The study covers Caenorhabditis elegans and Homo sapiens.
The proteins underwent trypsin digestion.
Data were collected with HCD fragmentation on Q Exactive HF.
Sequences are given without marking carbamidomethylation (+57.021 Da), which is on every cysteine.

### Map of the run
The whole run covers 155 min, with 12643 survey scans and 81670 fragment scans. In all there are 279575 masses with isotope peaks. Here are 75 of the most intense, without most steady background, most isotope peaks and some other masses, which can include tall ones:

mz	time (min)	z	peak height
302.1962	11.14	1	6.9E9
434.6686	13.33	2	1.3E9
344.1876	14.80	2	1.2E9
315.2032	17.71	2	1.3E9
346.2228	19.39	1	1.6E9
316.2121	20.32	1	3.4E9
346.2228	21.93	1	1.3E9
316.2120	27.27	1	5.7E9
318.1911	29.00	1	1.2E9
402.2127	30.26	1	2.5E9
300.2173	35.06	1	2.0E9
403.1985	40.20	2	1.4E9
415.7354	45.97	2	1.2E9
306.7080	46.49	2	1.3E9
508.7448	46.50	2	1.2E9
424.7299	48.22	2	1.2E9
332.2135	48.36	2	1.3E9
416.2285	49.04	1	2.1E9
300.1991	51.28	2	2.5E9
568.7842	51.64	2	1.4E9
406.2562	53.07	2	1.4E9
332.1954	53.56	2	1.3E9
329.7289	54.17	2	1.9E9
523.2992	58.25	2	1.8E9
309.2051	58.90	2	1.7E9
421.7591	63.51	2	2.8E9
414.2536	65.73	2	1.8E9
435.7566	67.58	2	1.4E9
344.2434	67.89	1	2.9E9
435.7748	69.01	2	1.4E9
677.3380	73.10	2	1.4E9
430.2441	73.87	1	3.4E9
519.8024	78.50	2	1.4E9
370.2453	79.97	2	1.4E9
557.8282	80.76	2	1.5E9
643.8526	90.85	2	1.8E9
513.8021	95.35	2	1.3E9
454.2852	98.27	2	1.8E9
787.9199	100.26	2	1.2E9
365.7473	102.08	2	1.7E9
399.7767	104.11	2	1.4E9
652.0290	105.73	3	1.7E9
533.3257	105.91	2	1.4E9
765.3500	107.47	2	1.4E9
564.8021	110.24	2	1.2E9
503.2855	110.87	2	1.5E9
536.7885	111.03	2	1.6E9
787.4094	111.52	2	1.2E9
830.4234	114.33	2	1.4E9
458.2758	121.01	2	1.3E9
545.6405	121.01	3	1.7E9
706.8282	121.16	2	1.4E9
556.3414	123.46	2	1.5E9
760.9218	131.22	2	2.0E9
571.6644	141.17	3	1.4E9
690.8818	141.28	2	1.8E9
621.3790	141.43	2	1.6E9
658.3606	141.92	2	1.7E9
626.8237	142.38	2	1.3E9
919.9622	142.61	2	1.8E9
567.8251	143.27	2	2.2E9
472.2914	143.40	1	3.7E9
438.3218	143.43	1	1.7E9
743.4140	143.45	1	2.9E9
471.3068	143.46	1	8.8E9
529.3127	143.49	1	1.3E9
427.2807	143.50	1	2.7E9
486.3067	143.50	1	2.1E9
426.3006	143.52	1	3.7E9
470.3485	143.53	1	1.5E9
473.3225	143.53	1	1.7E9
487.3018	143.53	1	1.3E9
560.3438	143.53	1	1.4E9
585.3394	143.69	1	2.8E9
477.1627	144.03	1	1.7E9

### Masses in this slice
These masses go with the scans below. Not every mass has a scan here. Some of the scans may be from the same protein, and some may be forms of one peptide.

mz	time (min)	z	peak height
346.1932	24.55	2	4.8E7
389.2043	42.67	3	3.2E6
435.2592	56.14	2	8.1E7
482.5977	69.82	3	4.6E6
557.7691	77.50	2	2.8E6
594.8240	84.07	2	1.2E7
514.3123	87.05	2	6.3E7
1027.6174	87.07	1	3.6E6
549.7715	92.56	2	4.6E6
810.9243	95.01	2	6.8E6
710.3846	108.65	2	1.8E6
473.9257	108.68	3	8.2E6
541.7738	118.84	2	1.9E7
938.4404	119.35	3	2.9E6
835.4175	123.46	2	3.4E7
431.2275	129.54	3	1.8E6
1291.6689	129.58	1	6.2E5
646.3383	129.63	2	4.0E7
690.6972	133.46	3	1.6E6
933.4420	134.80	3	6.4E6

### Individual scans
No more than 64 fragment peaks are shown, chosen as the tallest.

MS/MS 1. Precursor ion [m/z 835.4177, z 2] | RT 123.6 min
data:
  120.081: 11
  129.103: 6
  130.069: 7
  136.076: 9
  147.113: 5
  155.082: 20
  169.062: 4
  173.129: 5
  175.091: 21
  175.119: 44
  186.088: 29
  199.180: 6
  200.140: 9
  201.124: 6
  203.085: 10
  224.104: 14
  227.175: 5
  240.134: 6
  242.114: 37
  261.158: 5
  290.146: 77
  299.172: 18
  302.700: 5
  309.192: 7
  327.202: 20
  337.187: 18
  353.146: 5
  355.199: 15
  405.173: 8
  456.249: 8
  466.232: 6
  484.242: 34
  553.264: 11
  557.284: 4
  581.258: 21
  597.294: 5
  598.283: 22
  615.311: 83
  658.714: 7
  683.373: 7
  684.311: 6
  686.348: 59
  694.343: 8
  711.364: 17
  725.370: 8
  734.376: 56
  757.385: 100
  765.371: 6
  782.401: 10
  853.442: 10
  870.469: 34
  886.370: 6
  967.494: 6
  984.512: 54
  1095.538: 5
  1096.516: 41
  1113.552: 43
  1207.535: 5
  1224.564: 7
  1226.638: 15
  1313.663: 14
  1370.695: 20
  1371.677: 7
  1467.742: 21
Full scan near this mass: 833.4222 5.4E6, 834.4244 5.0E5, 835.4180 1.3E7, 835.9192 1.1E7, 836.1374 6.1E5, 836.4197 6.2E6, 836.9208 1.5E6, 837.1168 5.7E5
Shortlist:
1) MAPGSLENLAAPIDDR, very strong, 99%
Protein: Non-specific lipid-transfer protein-like 2 (daf-22, G5EDP2)
Fragment annotation: int(PG) (155.082), int(SL-CO) (173.129), a2 (175.091), y1 (175.119), int(SL) (201.124), b2 (203.085), int(PGS-H2O) (224.104), int(AAP) (240.134), int(PGS) (242.114), y2 (290.146), int(NLA) (299.172), int(PGSL) (355.199), y3 (405.173), y9-NH3^2 (484.242), y5-H2O (597.294), y5-NH3 (598.283), y5 (615.311), y6 (686.348), y14-H2O^2 (725.370), y14^2 (734.376), y7 (757.385), y8-NH3 (853.442), y8 (870.469), y9-NH3 (967.494), y9 (984.512), y10-H2O (1095.538), y10 (1113.552), y11 (1226.638), y12 (1313.663), y13 (1370.695), y14 (1467.742)

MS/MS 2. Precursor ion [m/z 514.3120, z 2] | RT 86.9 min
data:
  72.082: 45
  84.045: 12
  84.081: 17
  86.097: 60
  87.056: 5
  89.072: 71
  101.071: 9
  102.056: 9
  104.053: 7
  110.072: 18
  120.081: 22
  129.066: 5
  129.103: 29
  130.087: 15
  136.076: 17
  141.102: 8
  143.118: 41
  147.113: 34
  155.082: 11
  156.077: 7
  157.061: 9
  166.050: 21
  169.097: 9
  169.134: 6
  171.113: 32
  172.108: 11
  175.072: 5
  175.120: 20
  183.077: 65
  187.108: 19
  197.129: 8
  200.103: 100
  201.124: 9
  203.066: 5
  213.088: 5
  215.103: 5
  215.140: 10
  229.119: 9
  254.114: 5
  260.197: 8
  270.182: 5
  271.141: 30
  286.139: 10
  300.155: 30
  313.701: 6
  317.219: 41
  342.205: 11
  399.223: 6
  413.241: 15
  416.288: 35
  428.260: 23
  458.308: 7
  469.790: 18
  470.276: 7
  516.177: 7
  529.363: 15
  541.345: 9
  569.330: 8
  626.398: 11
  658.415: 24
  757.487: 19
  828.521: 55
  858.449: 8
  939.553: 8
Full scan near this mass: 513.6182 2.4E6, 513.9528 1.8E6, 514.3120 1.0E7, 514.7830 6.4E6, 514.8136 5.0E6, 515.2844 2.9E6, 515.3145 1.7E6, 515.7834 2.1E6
Shortlist:
1) AQAVEIVGLK, very strong, 99%
Protein: Non-specific lipid-transfer protein-like 2 (daf-22, G5EDP2)
Fragment annotation: imm(V) (72.082), imm(E-H2O) (84.045), imm(K-NH3) (84.081), imm(L/I) (86.097), imm(Q) (101.071), imm(E) (102.056), y1-H2O (129.103), y1-NH3 (130.087), int(AV-CO) (143.118), y1 (147.113), int(AV) (171.113), a2 (172.108), b2-NH3 (183.077), b2 (200.103), int(VE-CO) (201.124), int(VE) (229.119), b3-NH3 (254.114), y2 (260.197), int(IVG) (270.182), b3 (271.141), int(AVE) (300.155), y3 (317.219), int(VEI) (342.205), int(EIVG) (399.223), int(AVEI) (413.241), y4 (416.288), y9-H2O^2 (469.790), y9-NH3^2 (470.276), y6 (658.415), y7 (757.487), y8 (828.521), y9-NH3 (939.553)

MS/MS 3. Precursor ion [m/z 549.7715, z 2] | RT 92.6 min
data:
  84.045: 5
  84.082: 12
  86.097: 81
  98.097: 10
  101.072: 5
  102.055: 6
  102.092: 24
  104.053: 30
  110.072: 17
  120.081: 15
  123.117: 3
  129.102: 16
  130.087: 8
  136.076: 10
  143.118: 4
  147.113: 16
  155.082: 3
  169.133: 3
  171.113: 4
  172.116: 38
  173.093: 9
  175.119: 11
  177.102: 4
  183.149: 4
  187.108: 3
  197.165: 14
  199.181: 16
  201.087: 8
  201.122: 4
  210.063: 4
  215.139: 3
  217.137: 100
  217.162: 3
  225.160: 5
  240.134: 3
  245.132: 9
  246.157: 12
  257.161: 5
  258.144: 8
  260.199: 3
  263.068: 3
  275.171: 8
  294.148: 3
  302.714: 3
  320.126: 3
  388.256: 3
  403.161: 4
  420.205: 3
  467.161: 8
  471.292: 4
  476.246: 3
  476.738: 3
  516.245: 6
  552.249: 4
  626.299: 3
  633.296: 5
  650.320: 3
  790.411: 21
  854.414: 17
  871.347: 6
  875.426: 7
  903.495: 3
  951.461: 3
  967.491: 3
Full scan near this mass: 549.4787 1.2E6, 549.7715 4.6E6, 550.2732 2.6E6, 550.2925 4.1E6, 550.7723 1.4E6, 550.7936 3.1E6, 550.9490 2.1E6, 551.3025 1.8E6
Shortlist:
1) MIGFDM[+15.9949]IQK, very strong, 99%
Protein: Non-specific lipid-transfer protein-like 2 (daf-22, G5EDP2)
Fragment annotation: imm(Q-NH3) (84.045), imm(K-NH3) (84.082), imm(L/I) (86.097), imm(Q) (101.072), imm(M) (104.053), imm(F) (120.081), y1-H2O (129.102), y1-NH3 (130.087), int(IG-CO) (143.118), y1 (147.113), int(IG) (171.113), a2 (217.137), b2 (245.132), y2-H2O (257.161), y2-NH3 (258.144), int(DM[+15.9949]) (263.068), y2 (275.171), int(GFD) (320.126), y3 (388.256), int(GFDM[+15.9949]) (467.161), y4-CH4SO (471.292), y5-NH3 (633.296), y5 (650.320), y7-CH4SO (790.411), y7 (854.414), y8-CH4SO (903.495), y8 (967.491)

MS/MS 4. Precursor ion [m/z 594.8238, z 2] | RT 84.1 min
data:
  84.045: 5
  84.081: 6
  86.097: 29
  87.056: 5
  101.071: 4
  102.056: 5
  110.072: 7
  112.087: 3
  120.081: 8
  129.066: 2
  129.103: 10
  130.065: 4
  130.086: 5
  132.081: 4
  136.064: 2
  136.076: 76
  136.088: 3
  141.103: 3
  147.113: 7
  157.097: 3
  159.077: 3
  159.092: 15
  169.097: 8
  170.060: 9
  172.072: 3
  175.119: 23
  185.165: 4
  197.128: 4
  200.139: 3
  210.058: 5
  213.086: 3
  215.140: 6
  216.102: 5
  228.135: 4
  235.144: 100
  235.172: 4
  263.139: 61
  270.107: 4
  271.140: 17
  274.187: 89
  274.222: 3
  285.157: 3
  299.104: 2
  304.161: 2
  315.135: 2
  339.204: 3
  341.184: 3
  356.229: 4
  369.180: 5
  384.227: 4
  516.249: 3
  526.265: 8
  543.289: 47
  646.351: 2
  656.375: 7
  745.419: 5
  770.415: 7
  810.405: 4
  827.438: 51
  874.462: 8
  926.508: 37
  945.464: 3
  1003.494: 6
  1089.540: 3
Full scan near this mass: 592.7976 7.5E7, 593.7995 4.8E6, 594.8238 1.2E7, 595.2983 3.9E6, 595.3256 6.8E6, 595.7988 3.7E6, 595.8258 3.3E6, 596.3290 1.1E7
Shortlist:
1) VYVGNLPGDVR, very strong, 99%
Protein: Probable splicing factor, arginine/serine-rich 3 (rsp-3, Q9NEW6)
Fragment annotation: imm(L/I) (86.097), imm(N) (87.056), imm(R-NH3) (112.087), int(VG-CO) (129.103), imm(Y) (136.076), int(VG) (157.097), int(GN) (172.072), y1 (175.119), int(NL-CO) (200.139), int(NL) (228.135), a2 (235.144), b2 (263.139), int(PGD) (270.107), int(VGN) (271.140), y2 (274.187), int(GNL) (285.157), int(PGDV) (369.180), int(VGNL) (384.227), b5-NH3 (516.249), y5-NH3 (526.265), y5 (543.289), b6 (646.351), y6 (656.375), y7 (770.415), y8-NH3 (810.405), y8 (827.438), y9 (926.508)

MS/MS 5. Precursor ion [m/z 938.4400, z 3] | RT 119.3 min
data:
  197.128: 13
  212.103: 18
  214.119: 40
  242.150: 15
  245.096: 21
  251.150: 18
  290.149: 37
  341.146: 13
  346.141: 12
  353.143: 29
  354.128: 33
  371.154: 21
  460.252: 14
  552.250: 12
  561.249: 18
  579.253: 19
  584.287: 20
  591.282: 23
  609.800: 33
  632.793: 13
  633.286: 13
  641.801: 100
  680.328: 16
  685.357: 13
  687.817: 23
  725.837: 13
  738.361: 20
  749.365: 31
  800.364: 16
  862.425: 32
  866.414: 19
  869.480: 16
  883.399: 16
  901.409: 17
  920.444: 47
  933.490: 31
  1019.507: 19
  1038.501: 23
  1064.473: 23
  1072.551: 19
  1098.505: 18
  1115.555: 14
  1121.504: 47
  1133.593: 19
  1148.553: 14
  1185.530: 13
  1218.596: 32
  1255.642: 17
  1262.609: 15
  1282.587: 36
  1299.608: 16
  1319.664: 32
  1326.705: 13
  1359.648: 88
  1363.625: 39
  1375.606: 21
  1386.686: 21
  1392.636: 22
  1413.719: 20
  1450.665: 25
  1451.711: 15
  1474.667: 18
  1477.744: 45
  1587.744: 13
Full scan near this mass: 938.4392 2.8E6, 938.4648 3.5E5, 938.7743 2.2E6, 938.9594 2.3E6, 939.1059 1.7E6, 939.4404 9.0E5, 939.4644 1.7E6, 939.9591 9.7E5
Shortlist:
1) HISVM[+15.9949]SETYGLEPAPM[+15.9949]TAQMFGNAAK, very strong, 99%
Protein: Non-specific lipid-transfer protein-like 2 (daf-22, G5EDP2)
Fragment annotation: b2 (251.150), int(PM[+15.9949]T) (346.141), y5 (460.252), b10-H2O^2 (552.250), b10^2 (561.249), b5 (584.287), y12-CH4SO^2 (609.800), y12-H2O^2 (632.793), y12-NH3^2 (633.286), y12^2 (641.801), y14^2 (725.837), y7 (738.361), b7 (800.364), y8 (866.414), b8-H2O (883.399), b8 (901.409), y9-NH3 (920.444), y10 (1038.501), b9 (1064.473), b10 (1121.504), y11 (1185.530), y12-CH4SO (1218.596), y12 (1282.587), b12 (1363.625), y14-CH4SO (1386.686), y14 (1450.665)

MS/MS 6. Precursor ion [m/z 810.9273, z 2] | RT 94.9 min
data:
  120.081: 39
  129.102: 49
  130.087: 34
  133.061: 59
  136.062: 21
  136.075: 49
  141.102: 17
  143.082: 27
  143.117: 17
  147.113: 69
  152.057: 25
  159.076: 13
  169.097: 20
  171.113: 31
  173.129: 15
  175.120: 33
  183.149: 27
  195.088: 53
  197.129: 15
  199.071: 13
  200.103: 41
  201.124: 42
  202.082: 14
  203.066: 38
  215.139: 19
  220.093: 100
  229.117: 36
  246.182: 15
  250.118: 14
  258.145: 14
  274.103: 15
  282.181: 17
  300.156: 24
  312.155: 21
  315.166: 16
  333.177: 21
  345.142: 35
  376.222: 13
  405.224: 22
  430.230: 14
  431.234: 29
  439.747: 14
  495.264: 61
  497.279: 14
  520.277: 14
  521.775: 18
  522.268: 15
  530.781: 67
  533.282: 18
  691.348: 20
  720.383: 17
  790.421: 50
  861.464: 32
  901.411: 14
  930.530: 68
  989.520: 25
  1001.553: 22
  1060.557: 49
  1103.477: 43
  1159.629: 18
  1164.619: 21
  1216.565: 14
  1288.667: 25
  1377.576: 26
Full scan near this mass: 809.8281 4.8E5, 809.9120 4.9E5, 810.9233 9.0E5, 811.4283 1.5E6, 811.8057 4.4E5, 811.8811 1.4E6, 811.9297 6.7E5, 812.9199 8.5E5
Shortlist:
1) GHPIGATGVAQAVELSN, strong, 90%
Protein: Non-specific lipid-transfer protein-like 2 (daf-22, G5EDP2)
Fragment annotation: y1 (133.061), int(IG-CO) (143.117), int(TG) (159.076), int(IG) (171.113), int(LS-CO) (173.129), b2 (195.088), int(AQ) (200.103), int(LS) (201.124), y2-H2O (202.082), y2-NH3 (203.066), y2 (220.093), int(VE) (229.117), int(TGV) (258.145), int(AVE) (300.156), y3-H2O (315.166), y3 (333.177), b4 (405.224), b10^2 (431.234), b11^2 (495.264), b12-H2O^2 (521.775), b12-NH3^2 (522.268), b12^2 (530.781), b6 (533.282), b8 (691.348), b9 (790.421), b10 (861.464), b11 (989.520), b12 (1060.557), b13 (1159.629), b14 (1288.667)

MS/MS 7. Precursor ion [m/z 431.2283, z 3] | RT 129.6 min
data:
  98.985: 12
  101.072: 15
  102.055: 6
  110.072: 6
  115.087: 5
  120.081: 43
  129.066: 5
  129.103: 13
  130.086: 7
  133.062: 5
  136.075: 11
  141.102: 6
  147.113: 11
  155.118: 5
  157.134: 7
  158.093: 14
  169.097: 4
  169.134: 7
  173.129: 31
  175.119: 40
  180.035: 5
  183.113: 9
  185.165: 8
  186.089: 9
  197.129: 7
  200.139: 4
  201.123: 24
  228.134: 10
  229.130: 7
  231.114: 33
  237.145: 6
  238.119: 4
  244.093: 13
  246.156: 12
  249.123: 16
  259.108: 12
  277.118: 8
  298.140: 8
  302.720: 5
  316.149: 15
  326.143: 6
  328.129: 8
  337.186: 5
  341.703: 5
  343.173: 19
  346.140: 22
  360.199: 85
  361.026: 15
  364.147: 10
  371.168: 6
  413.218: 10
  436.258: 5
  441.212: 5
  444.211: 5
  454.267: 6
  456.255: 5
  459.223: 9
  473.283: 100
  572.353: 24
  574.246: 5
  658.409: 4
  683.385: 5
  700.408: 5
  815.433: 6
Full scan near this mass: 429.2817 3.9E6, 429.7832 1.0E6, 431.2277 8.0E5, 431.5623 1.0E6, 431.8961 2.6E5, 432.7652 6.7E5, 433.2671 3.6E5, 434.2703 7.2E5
Shortlist:
1) EFSLDQVINAR, very strong, 99%
Protein: Non-specific lipid-transfer protein-like 2 (daf-22, G5EDP2)
Fragment annotation: imm(Q) (101.072), a1 (102.055), imm(F) (120.081), y1-NH3 (158.093), int(SL-CO) (173.129), y1 (175.119), int(SL-H2O) (183.113), int(NA) (186.089), int(QV-CO) (200.139), int(SL) (201.123), int(QV) (228.134), y2-NH3 (229.130), y4^2 (237.145), int(DQ) (244.093), y2 (246.156), a2 (249.123), b2-H2O (259.108), b2 (277.118), int(SLD-H2O) (298.140), int(SLD) (316.149), y3-NH3 (343.173), b3-H2O (346.140), y3 (360.199), b3 (364.147), int(SLDQ) (444.211), y4-NH3 (456.255), b4-H2O (459.223), y4 (473.283), y5 (572.353), b5-H2O (574.246), y6-NH3 (683.385), y6 (700.408), y7 (815.433)

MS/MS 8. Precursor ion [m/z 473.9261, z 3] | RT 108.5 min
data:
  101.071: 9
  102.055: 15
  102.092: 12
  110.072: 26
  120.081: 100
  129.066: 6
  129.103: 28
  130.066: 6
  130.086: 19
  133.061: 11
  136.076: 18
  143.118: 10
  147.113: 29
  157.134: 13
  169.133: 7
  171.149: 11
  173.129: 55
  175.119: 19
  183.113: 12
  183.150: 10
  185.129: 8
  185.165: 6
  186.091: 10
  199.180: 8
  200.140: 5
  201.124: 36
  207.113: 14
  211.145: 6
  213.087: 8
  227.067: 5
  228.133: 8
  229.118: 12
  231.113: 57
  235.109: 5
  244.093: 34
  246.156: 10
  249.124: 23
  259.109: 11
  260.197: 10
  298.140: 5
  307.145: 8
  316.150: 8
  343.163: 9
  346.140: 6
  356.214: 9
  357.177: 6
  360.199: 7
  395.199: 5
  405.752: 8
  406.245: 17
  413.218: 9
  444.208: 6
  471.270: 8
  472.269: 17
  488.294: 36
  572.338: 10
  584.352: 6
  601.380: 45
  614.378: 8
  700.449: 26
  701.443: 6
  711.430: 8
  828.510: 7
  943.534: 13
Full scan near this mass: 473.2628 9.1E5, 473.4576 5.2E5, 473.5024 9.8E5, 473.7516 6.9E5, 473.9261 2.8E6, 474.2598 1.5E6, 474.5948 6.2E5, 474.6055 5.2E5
Relative to scan 7, this peptide measures about 128.09 Da heavier. Moved by the same mass: scan 7's y3 to 488.294 (y4 here), y4 to 601.380 (y5 here), y5 to 700.449 (y6 here), y6 to 828.510 (y7 here), y7 to 943.534 (y8 here).
Shortlist:
1) EFSLDQVINARK, very strong, 99%
Protein: Non-specific lipid-transfer protein-like 2 (daf-22, G5EDP2)
Fragment annotation: imm(Q) (101.071), a1 (102.055), imm(F) (120.081), y1-H2O (129.103), y1-NH3 (130.086), y1 (147.113), a2 (249.124), b2-H2O (259.109), int(SLD-H2O) (298.140), int(SLD) (316.150), int(DQV) (343.163), b3-H2O (346.140), int(LDQ) (357.177), y7-NH3^2 (406.245), int(SLDQ) (444.208), y4-NH3 (471.270), y8^2 (472.269), y4 (488.294), y5-NH3 (584.352), y5 (601.380), y6 (700.449), y7 (828.510), y8 (943.534)

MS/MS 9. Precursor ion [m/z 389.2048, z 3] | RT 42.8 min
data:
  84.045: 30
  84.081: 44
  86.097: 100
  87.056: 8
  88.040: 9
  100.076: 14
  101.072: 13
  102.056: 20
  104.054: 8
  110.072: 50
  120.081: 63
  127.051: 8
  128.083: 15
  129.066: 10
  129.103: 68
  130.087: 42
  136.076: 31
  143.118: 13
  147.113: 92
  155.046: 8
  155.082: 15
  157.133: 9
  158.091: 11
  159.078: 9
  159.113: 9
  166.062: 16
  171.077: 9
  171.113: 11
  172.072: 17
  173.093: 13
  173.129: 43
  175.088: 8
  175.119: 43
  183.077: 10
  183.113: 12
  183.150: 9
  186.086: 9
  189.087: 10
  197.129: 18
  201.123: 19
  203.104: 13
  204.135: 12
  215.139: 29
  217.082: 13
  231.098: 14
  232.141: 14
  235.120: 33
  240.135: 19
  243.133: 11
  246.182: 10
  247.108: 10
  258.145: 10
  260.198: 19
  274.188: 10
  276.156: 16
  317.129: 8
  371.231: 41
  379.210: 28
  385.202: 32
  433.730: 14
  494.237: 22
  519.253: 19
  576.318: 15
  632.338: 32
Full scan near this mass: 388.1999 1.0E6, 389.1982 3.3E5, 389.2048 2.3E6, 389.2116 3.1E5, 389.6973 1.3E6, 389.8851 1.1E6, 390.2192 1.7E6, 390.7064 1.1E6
Shortlist:
1) EAVPHLEASGR, very strong, 99%
Protein: DeHydrogenases, Short chain (dhs-13, O16619)
Fragment annotation: imm(E-H2O) (84.045), imm(L/I) (86.097), a1 (102.056), imm(H) (110.072), y1-NH3 (158.091), a2 (173.093), y1 (175.119), b2-H2O (183.077), y2 (232.141), y7^2 (385.202), y8^2 (433.730), y5 (519.253), y6 (632.338)

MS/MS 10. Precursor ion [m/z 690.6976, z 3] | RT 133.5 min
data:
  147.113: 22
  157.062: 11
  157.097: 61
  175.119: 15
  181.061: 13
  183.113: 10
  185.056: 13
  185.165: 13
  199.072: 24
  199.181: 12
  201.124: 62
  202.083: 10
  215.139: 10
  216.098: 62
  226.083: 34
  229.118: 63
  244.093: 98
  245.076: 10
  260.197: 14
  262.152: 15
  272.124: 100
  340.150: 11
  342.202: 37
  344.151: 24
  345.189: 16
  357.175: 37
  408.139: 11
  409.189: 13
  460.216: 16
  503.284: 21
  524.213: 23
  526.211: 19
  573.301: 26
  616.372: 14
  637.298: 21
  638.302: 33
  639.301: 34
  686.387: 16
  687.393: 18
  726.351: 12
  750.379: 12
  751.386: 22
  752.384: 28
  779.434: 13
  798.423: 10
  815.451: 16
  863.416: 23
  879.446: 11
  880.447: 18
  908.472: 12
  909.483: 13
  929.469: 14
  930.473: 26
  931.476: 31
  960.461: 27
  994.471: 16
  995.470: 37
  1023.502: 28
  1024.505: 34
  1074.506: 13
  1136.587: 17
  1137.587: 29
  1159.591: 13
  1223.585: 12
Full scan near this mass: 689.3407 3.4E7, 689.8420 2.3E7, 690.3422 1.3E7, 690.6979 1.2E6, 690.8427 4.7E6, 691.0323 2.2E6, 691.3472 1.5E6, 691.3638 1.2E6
Shortlist:
1) LDILVSNAAVNPHYGDLMK, strong, 90%
Protein: DeHydrogenases, Short chain (dhs-13, O16619)
Fragment annotation: y1 (147.113), a2 (201.124), b2 (229.118), b3 (342.202), y6 (726.351), y7 (863.416), y8 (960.461), y9 (1074.506)
Another precursor seems to contribute: GVDLDQLLDM[+15.9949]SR, charge 2, m/z 689.34; its peaks: b2 (157.097), y1 (175.119), y2 (262.152), b3 (272.124), y3 (409.189), y4 (524.213), y5 (637.298), y6 (750.379)

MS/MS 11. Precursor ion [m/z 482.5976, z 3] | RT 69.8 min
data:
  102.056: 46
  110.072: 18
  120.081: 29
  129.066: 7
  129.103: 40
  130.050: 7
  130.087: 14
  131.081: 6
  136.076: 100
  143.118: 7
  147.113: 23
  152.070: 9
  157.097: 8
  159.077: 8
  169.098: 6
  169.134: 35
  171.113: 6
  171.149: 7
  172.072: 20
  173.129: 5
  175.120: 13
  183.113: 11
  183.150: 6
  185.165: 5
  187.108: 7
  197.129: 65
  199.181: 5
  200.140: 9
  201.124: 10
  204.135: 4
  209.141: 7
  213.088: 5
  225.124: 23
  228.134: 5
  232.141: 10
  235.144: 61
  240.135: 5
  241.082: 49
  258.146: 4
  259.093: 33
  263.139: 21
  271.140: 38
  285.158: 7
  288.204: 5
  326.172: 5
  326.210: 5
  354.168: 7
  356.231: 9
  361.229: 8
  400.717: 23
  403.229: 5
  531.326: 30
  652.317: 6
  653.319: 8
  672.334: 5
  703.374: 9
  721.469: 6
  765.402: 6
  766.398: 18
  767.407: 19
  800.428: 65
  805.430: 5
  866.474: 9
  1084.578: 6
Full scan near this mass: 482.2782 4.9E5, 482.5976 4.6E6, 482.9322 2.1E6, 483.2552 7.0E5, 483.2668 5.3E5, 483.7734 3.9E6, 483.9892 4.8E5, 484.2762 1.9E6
Relative to scan 4, this peptide measures about 257.14 Da heavier. Shared peaks include that scan's b2. Shifted by that mass: scan 4's y2 to 531.326 (y4 here), y8 to 1084.578 (y10 here).
Shortlist:
1) VYVGNLPGDVREK, very strong, 99%
Protein: Probable splicing factor, arginine/serine-rich 3 (rsp-3, Q9NEW6)
Fragment annotation: imm(E) (102.056), y1-H2O (129.103), y1-NH3 (130.087), imm(Y) (136.076), y1 (147.113), a2 (235.144), y2-H2O (258.146), b2 (263.139), int(VGN) (271.140), int(GNL) (285.158), y7^2 (400.717), y4 (531.326), y6 (703.374), b8 (800.428), y10 (1084.578)

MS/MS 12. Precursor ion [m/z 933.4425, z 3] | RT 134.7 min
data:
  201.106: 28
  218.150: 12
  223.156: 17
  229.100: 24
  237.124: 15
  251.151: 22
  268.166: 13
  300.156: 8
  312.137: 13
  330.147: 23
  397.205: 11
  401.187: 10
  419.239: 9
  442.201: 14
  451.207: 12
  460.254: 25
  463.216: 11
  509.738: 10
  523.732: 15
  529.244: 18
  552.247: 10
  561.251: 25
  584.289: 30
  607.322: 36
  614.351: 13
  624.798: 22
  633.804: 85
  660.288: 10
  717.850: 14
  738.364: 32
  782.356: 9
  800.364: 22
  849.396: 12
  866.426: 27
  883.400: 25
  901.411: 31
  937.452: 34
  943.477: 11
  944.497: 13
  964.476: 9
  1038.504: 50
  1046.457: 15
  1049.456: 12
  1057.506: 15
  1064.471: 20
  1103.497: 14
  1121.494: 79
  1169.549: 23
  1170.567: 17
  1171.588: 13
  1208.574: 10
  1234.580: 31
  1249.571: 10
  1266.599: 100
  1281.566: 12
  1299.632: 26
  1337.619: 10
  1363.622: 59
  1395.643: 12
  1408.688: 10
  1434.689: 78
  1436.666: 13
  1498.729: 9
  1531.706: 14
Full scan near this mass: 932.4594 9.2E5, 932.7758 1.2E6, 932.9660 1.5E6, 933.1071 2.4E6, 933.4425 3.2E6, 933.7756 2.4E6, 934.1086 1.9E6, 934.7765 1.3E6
Shortlist:
1) HISVM[+15.9949]SETYGLEPAPMTAQMFGNAAK via the M+1 peak, very strong, 99%
Protein: Non-specific lipid-transfer protein-like 2 (daf-22, G5EDP2)
Fragment annotation: int(PM-CO) (201.106), y2 (218.150), a2 (223.156), int(PM) (229.100), b2 (251.151), int(GLE) (300.156), int(PMT-H2O) (312.137), int(PMT) (330.147), int(APMT) (401.187), b4-H2O (419.239), b8-H2O^2 (442.201), b8^2 (451.207), y5 (460.254), int(YGLE) (463.216), b9-H2O^2 (523.732), int(PMTAQ) (529.244), b10-H2O^2 (552.247), b10^2 (561.251), b5 (584.289), y6 (607.322), y12-H2O^2 (624.798), y12^2 (633.804), int(PMTAQM) (660.288), y14^2 (717.850), y7 (738.364), b7 (800.364), y8-NH3 (849.396), y8 (866.426), b8-H2O (883.400), b8 (901.411), y9 (937.452), y10 (1038.504), b9-H2O (1046.457), b9 (1064.471), b10-H2O (1103.497), b10 (1121.494), y11 (1169.549), b11 (1234.580), y12-NH3 (1249.571), y12 (1266.599), b24-H2O^2 (1281.566), b12-CH4SO (1299.632), b12 (1363.622), y14 (1434.689), b14 (1531.706)

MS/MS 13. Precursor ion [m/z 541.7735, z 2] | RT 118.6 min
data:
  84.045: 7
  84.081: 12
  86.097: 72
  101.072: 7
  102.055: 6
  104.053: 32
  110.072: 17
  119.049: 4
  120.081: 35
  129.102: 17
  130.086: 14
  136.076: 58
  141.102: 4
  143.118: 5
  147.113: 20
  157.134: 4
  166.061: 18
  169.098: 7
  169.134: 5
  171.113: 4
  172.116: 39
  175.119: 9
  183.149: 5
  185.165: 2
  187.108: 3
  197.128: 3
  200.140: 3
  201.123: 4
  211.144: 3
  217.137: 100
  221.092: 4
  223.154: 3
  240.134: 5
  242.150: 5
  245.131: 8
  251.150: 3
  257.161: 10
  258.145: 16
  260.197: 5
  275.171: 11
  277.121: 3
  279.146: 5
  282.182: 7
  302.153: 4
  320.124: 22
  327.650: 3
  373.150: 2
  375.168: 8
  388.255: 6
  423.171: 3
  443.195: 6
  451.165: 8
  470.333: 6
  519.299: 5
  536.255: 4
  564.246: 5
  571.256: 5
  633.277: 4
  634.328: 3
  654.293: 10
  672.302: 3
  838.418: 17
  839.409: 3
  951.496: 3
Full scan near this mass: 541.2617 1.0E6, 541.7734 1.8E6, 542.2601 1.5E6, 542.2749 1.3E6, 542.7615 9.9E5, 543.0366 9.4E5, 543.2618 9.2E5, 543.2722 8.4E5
Compared with scan 3, the neutral mass is about 16.00 Da lighter. The peaks in common include scan 3's b2, y1, y2 and y3. Moved by the same mass: that scan's y5 to 634.328, y7 to 838.418, y8 to 951.496.
Shortlist:
1) MIGFDMIQK, very strong, 99%
Protein: Non-specific lipid-transfer protein-like 2 (daf-22, G5EDP2)
Fragment annotation: imm(Q-NH3) (84.045), imm(K-NH3) (84.081), imm(L/I) (86.097), imm(Q) (101.072), imm(M) (104.053), imm(F) (120.081), y1-H2O (129.102), y1-NH3 (130.086), int(IG-CO) (143.118), y1 (147.113), int(IG) (171.113), a2 (217.137), int(IQ) (242.150), b2 (245.131), y2-H2O (257.161), y2-NH3 (258.145), y2 (275.171), b3 (302.153), int(GFD) (320.124), y3 (388.255), int(GFDM) (451.165), y4 (519.299), a5 (536.255), b5 (564.246), y5 (634.328), y7 (838.418), y8 (951.496)

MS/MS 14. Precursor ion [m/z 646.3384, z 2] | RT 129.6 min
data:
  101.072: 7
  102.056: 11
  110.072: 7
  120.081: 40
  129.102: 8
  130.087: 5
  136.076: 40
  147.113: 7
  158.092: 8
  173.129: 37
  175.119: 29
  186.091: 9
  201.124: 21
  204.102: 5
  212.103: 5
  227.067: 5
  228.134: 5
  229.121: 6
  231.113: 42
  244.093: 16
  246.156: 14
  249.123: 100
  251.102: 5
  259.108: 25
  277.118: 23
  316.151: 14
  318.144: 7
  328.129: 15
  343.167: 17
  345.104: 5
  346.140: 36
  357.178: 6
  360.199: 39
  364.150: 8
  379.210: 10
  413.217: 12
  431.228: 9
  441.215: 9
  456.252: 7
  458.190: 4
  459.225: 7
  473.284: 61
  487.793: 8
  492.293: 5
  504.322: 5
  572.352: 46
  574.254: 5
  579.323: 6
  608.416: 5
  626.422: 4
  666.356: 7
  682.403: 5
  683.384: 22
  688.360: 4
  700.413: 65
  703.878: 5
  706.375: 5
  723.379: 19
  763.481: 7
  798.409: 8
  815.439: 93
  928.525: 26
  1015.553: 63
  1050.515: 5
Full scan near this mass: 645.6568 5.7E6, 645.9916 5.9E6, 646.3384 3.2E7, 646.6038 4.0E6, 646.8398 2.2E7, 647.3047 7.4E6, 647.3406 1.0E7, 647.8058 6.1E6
The same neutral mass as scan 7, at another charge and at about the same time. The peaks in common include that scan's b3, y1, y2, y3, y4, y5, y6 and y7.
Shortlist:
1) EFSLDQVINAR, very strong, 99%
Protein: Non-specific lipid-transfer protein-like 2 (daf-22, G5EDP2)
Fragment annotation: imm(Q) (101.072), a1 (102.056), imm(F) (120.081), y1-NH3 (158.092), int(SL-CO) (173.129), y1 (175.119), int(SL) (201.124), int(QV) (228.134), int(DQ) (244.093), y2 (246.156), a2 (249.123), b2-H2O (259.108), b2 (277.118), int(SLD) (316.151), b3-H2O (346.140), int(LDQ) (357.178), y3 (360.199), b3 (364.150), y4-NH3 (456.252), b4-H2O (459.225), y4 (473.284), y5 (572.352), b5-H2O (574.254), y6-NH3 (683.384), y6 (700.413), y7-NH3 (798.409), y7 (815.439), y8 (928.525), y9 (1015.553)

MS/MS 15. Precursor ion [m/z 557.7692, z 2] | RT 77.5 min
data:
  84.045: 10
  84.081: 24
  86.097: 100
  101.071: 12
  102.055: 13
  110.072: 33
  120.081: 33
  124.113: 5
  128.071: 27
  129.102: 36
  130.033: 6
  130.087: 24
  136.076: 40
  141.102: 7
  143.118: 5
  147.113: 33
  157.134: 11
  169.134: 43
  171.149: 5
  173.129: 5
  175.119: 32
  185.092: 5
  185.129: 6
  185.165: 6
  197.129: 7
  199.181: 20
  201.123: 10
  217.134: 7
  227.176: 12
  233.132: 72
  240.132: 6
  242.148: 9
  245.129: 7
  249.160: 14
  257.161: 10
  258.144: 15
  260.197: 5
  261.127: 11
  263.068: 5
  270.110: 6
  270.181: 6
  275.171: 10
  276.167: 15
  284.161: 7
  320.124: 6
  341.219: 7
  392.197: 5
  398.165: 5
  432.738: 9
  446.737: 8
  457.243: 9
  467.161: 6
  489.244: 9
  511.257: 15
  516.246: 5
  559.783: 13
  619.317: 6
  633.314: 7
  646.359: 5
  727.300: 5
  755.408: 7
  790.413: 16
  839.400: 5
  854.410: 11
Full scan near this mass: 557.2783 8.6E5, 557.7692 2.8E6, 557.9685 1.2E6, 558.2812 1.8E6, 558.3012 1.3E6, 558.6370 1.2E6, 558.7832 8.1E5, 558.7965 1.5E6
Relative to scan 3, this peptide measures about 16.00 Da heavier. Recurring here: scan 3's y1, y2 and y7. Moved by the same mass: that scan's b2 to 261.127.
Shortlist:
1) M[+15.9949]IGFDM[+15.9949]IQK, strong, 90%
Protein: Non-specific lipid-transfer protein-like 2 (daf-22, G5EDP2)
Fragment annotation: imm(Q-NH3) (84.045), imm(K-NH3) (84.081), imm(L/I) (86.097), imm(Q) (101.071), imm(F) (120.081), y1-H2O (129.102), y1-NH3 (130.087), y1 (147.113), b2-CH4SO (197.129), a2 (233.132), y2-H2O (257.161), y2-NH3 (258.144), b2 (261.127), y2 (275.171), int(GFD) (320.124), int(GFDM[+15.9949]) (467.161), b5-CH4SO (516.246), y7-CH4SO (790.413), y7 (854.410)

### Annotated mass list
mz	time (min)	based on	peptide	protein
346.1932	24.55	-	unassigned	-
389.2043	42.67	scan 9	EAVPHLEASGR	dhs-13
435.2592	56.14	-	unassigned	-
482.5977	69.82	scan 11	VYVGNLPGDVREK	rsp-3
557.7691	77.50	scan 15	M[+15.9949]IGFDM[+15.9949]IQK	daf-22
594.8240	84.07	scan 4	VYVGNLPGDVR	rsp-3
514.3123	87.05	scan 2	AQAVEIVGLK	daf-22
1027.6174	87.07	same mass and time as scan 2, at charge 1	AQAVEIVGLK	daf-22
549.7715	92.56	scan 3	MIGFDM[+15.9949]IQK	daf-22
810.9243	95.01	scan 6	GHPIGATGVAQAVELSN	daf-22
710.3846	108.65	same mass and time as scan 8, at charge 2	EFSLDQVINARK	daf-22
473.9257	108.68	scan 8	EFSLDQVINARK	daf-22
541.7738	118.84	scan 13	MIGFDMIQK	daf-22
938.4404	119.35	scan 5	HISVM[+15.9949]SETYGLEPAPM[+15.9949]TAQMFGNAAK	daf-22
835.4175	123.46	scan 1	MAPGSLENLAAPIDDR	daf-22
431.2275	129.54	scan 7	EFSLDQVINAR	daf-22
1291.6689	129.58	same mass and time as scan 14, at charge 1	EFSLDQVINAR	daf-22
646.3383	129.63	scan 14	EFSLDQVINAR	daf-22
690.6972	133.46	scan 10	LDILVSNAAVNPHYGDLMK	dhs-13
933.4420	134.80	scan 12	HISVM[+15.9949]SETYGLEPAPMTAQMFGNAAK via the M+1 peak	daf-22

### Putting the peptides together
- Scans 1, 2, 3, 5, 6, 7, 8, 12, 13, 14 and 15: 7 peptides of Non-specific lipid-transfer protein-like 2 (daf-22, G5EDP2). These scans cover residues 117-132, 139-164, 199-210, 246-255, 272-280 and 351-367 of its 412 residues.
- Scans 4 and 11: 2 peptides of Probable splicing factor, arginine/serine-rich 3 (rsp-3, Q9NEW6). These scans cover residues 11-23 of its 258 residues.
- Scans 9 and 10: 2 peptides of DeHydrogenases, Short chain (dhs-13, O16619). These scans cover residues 89-107 and 130-140 of its 257 residues.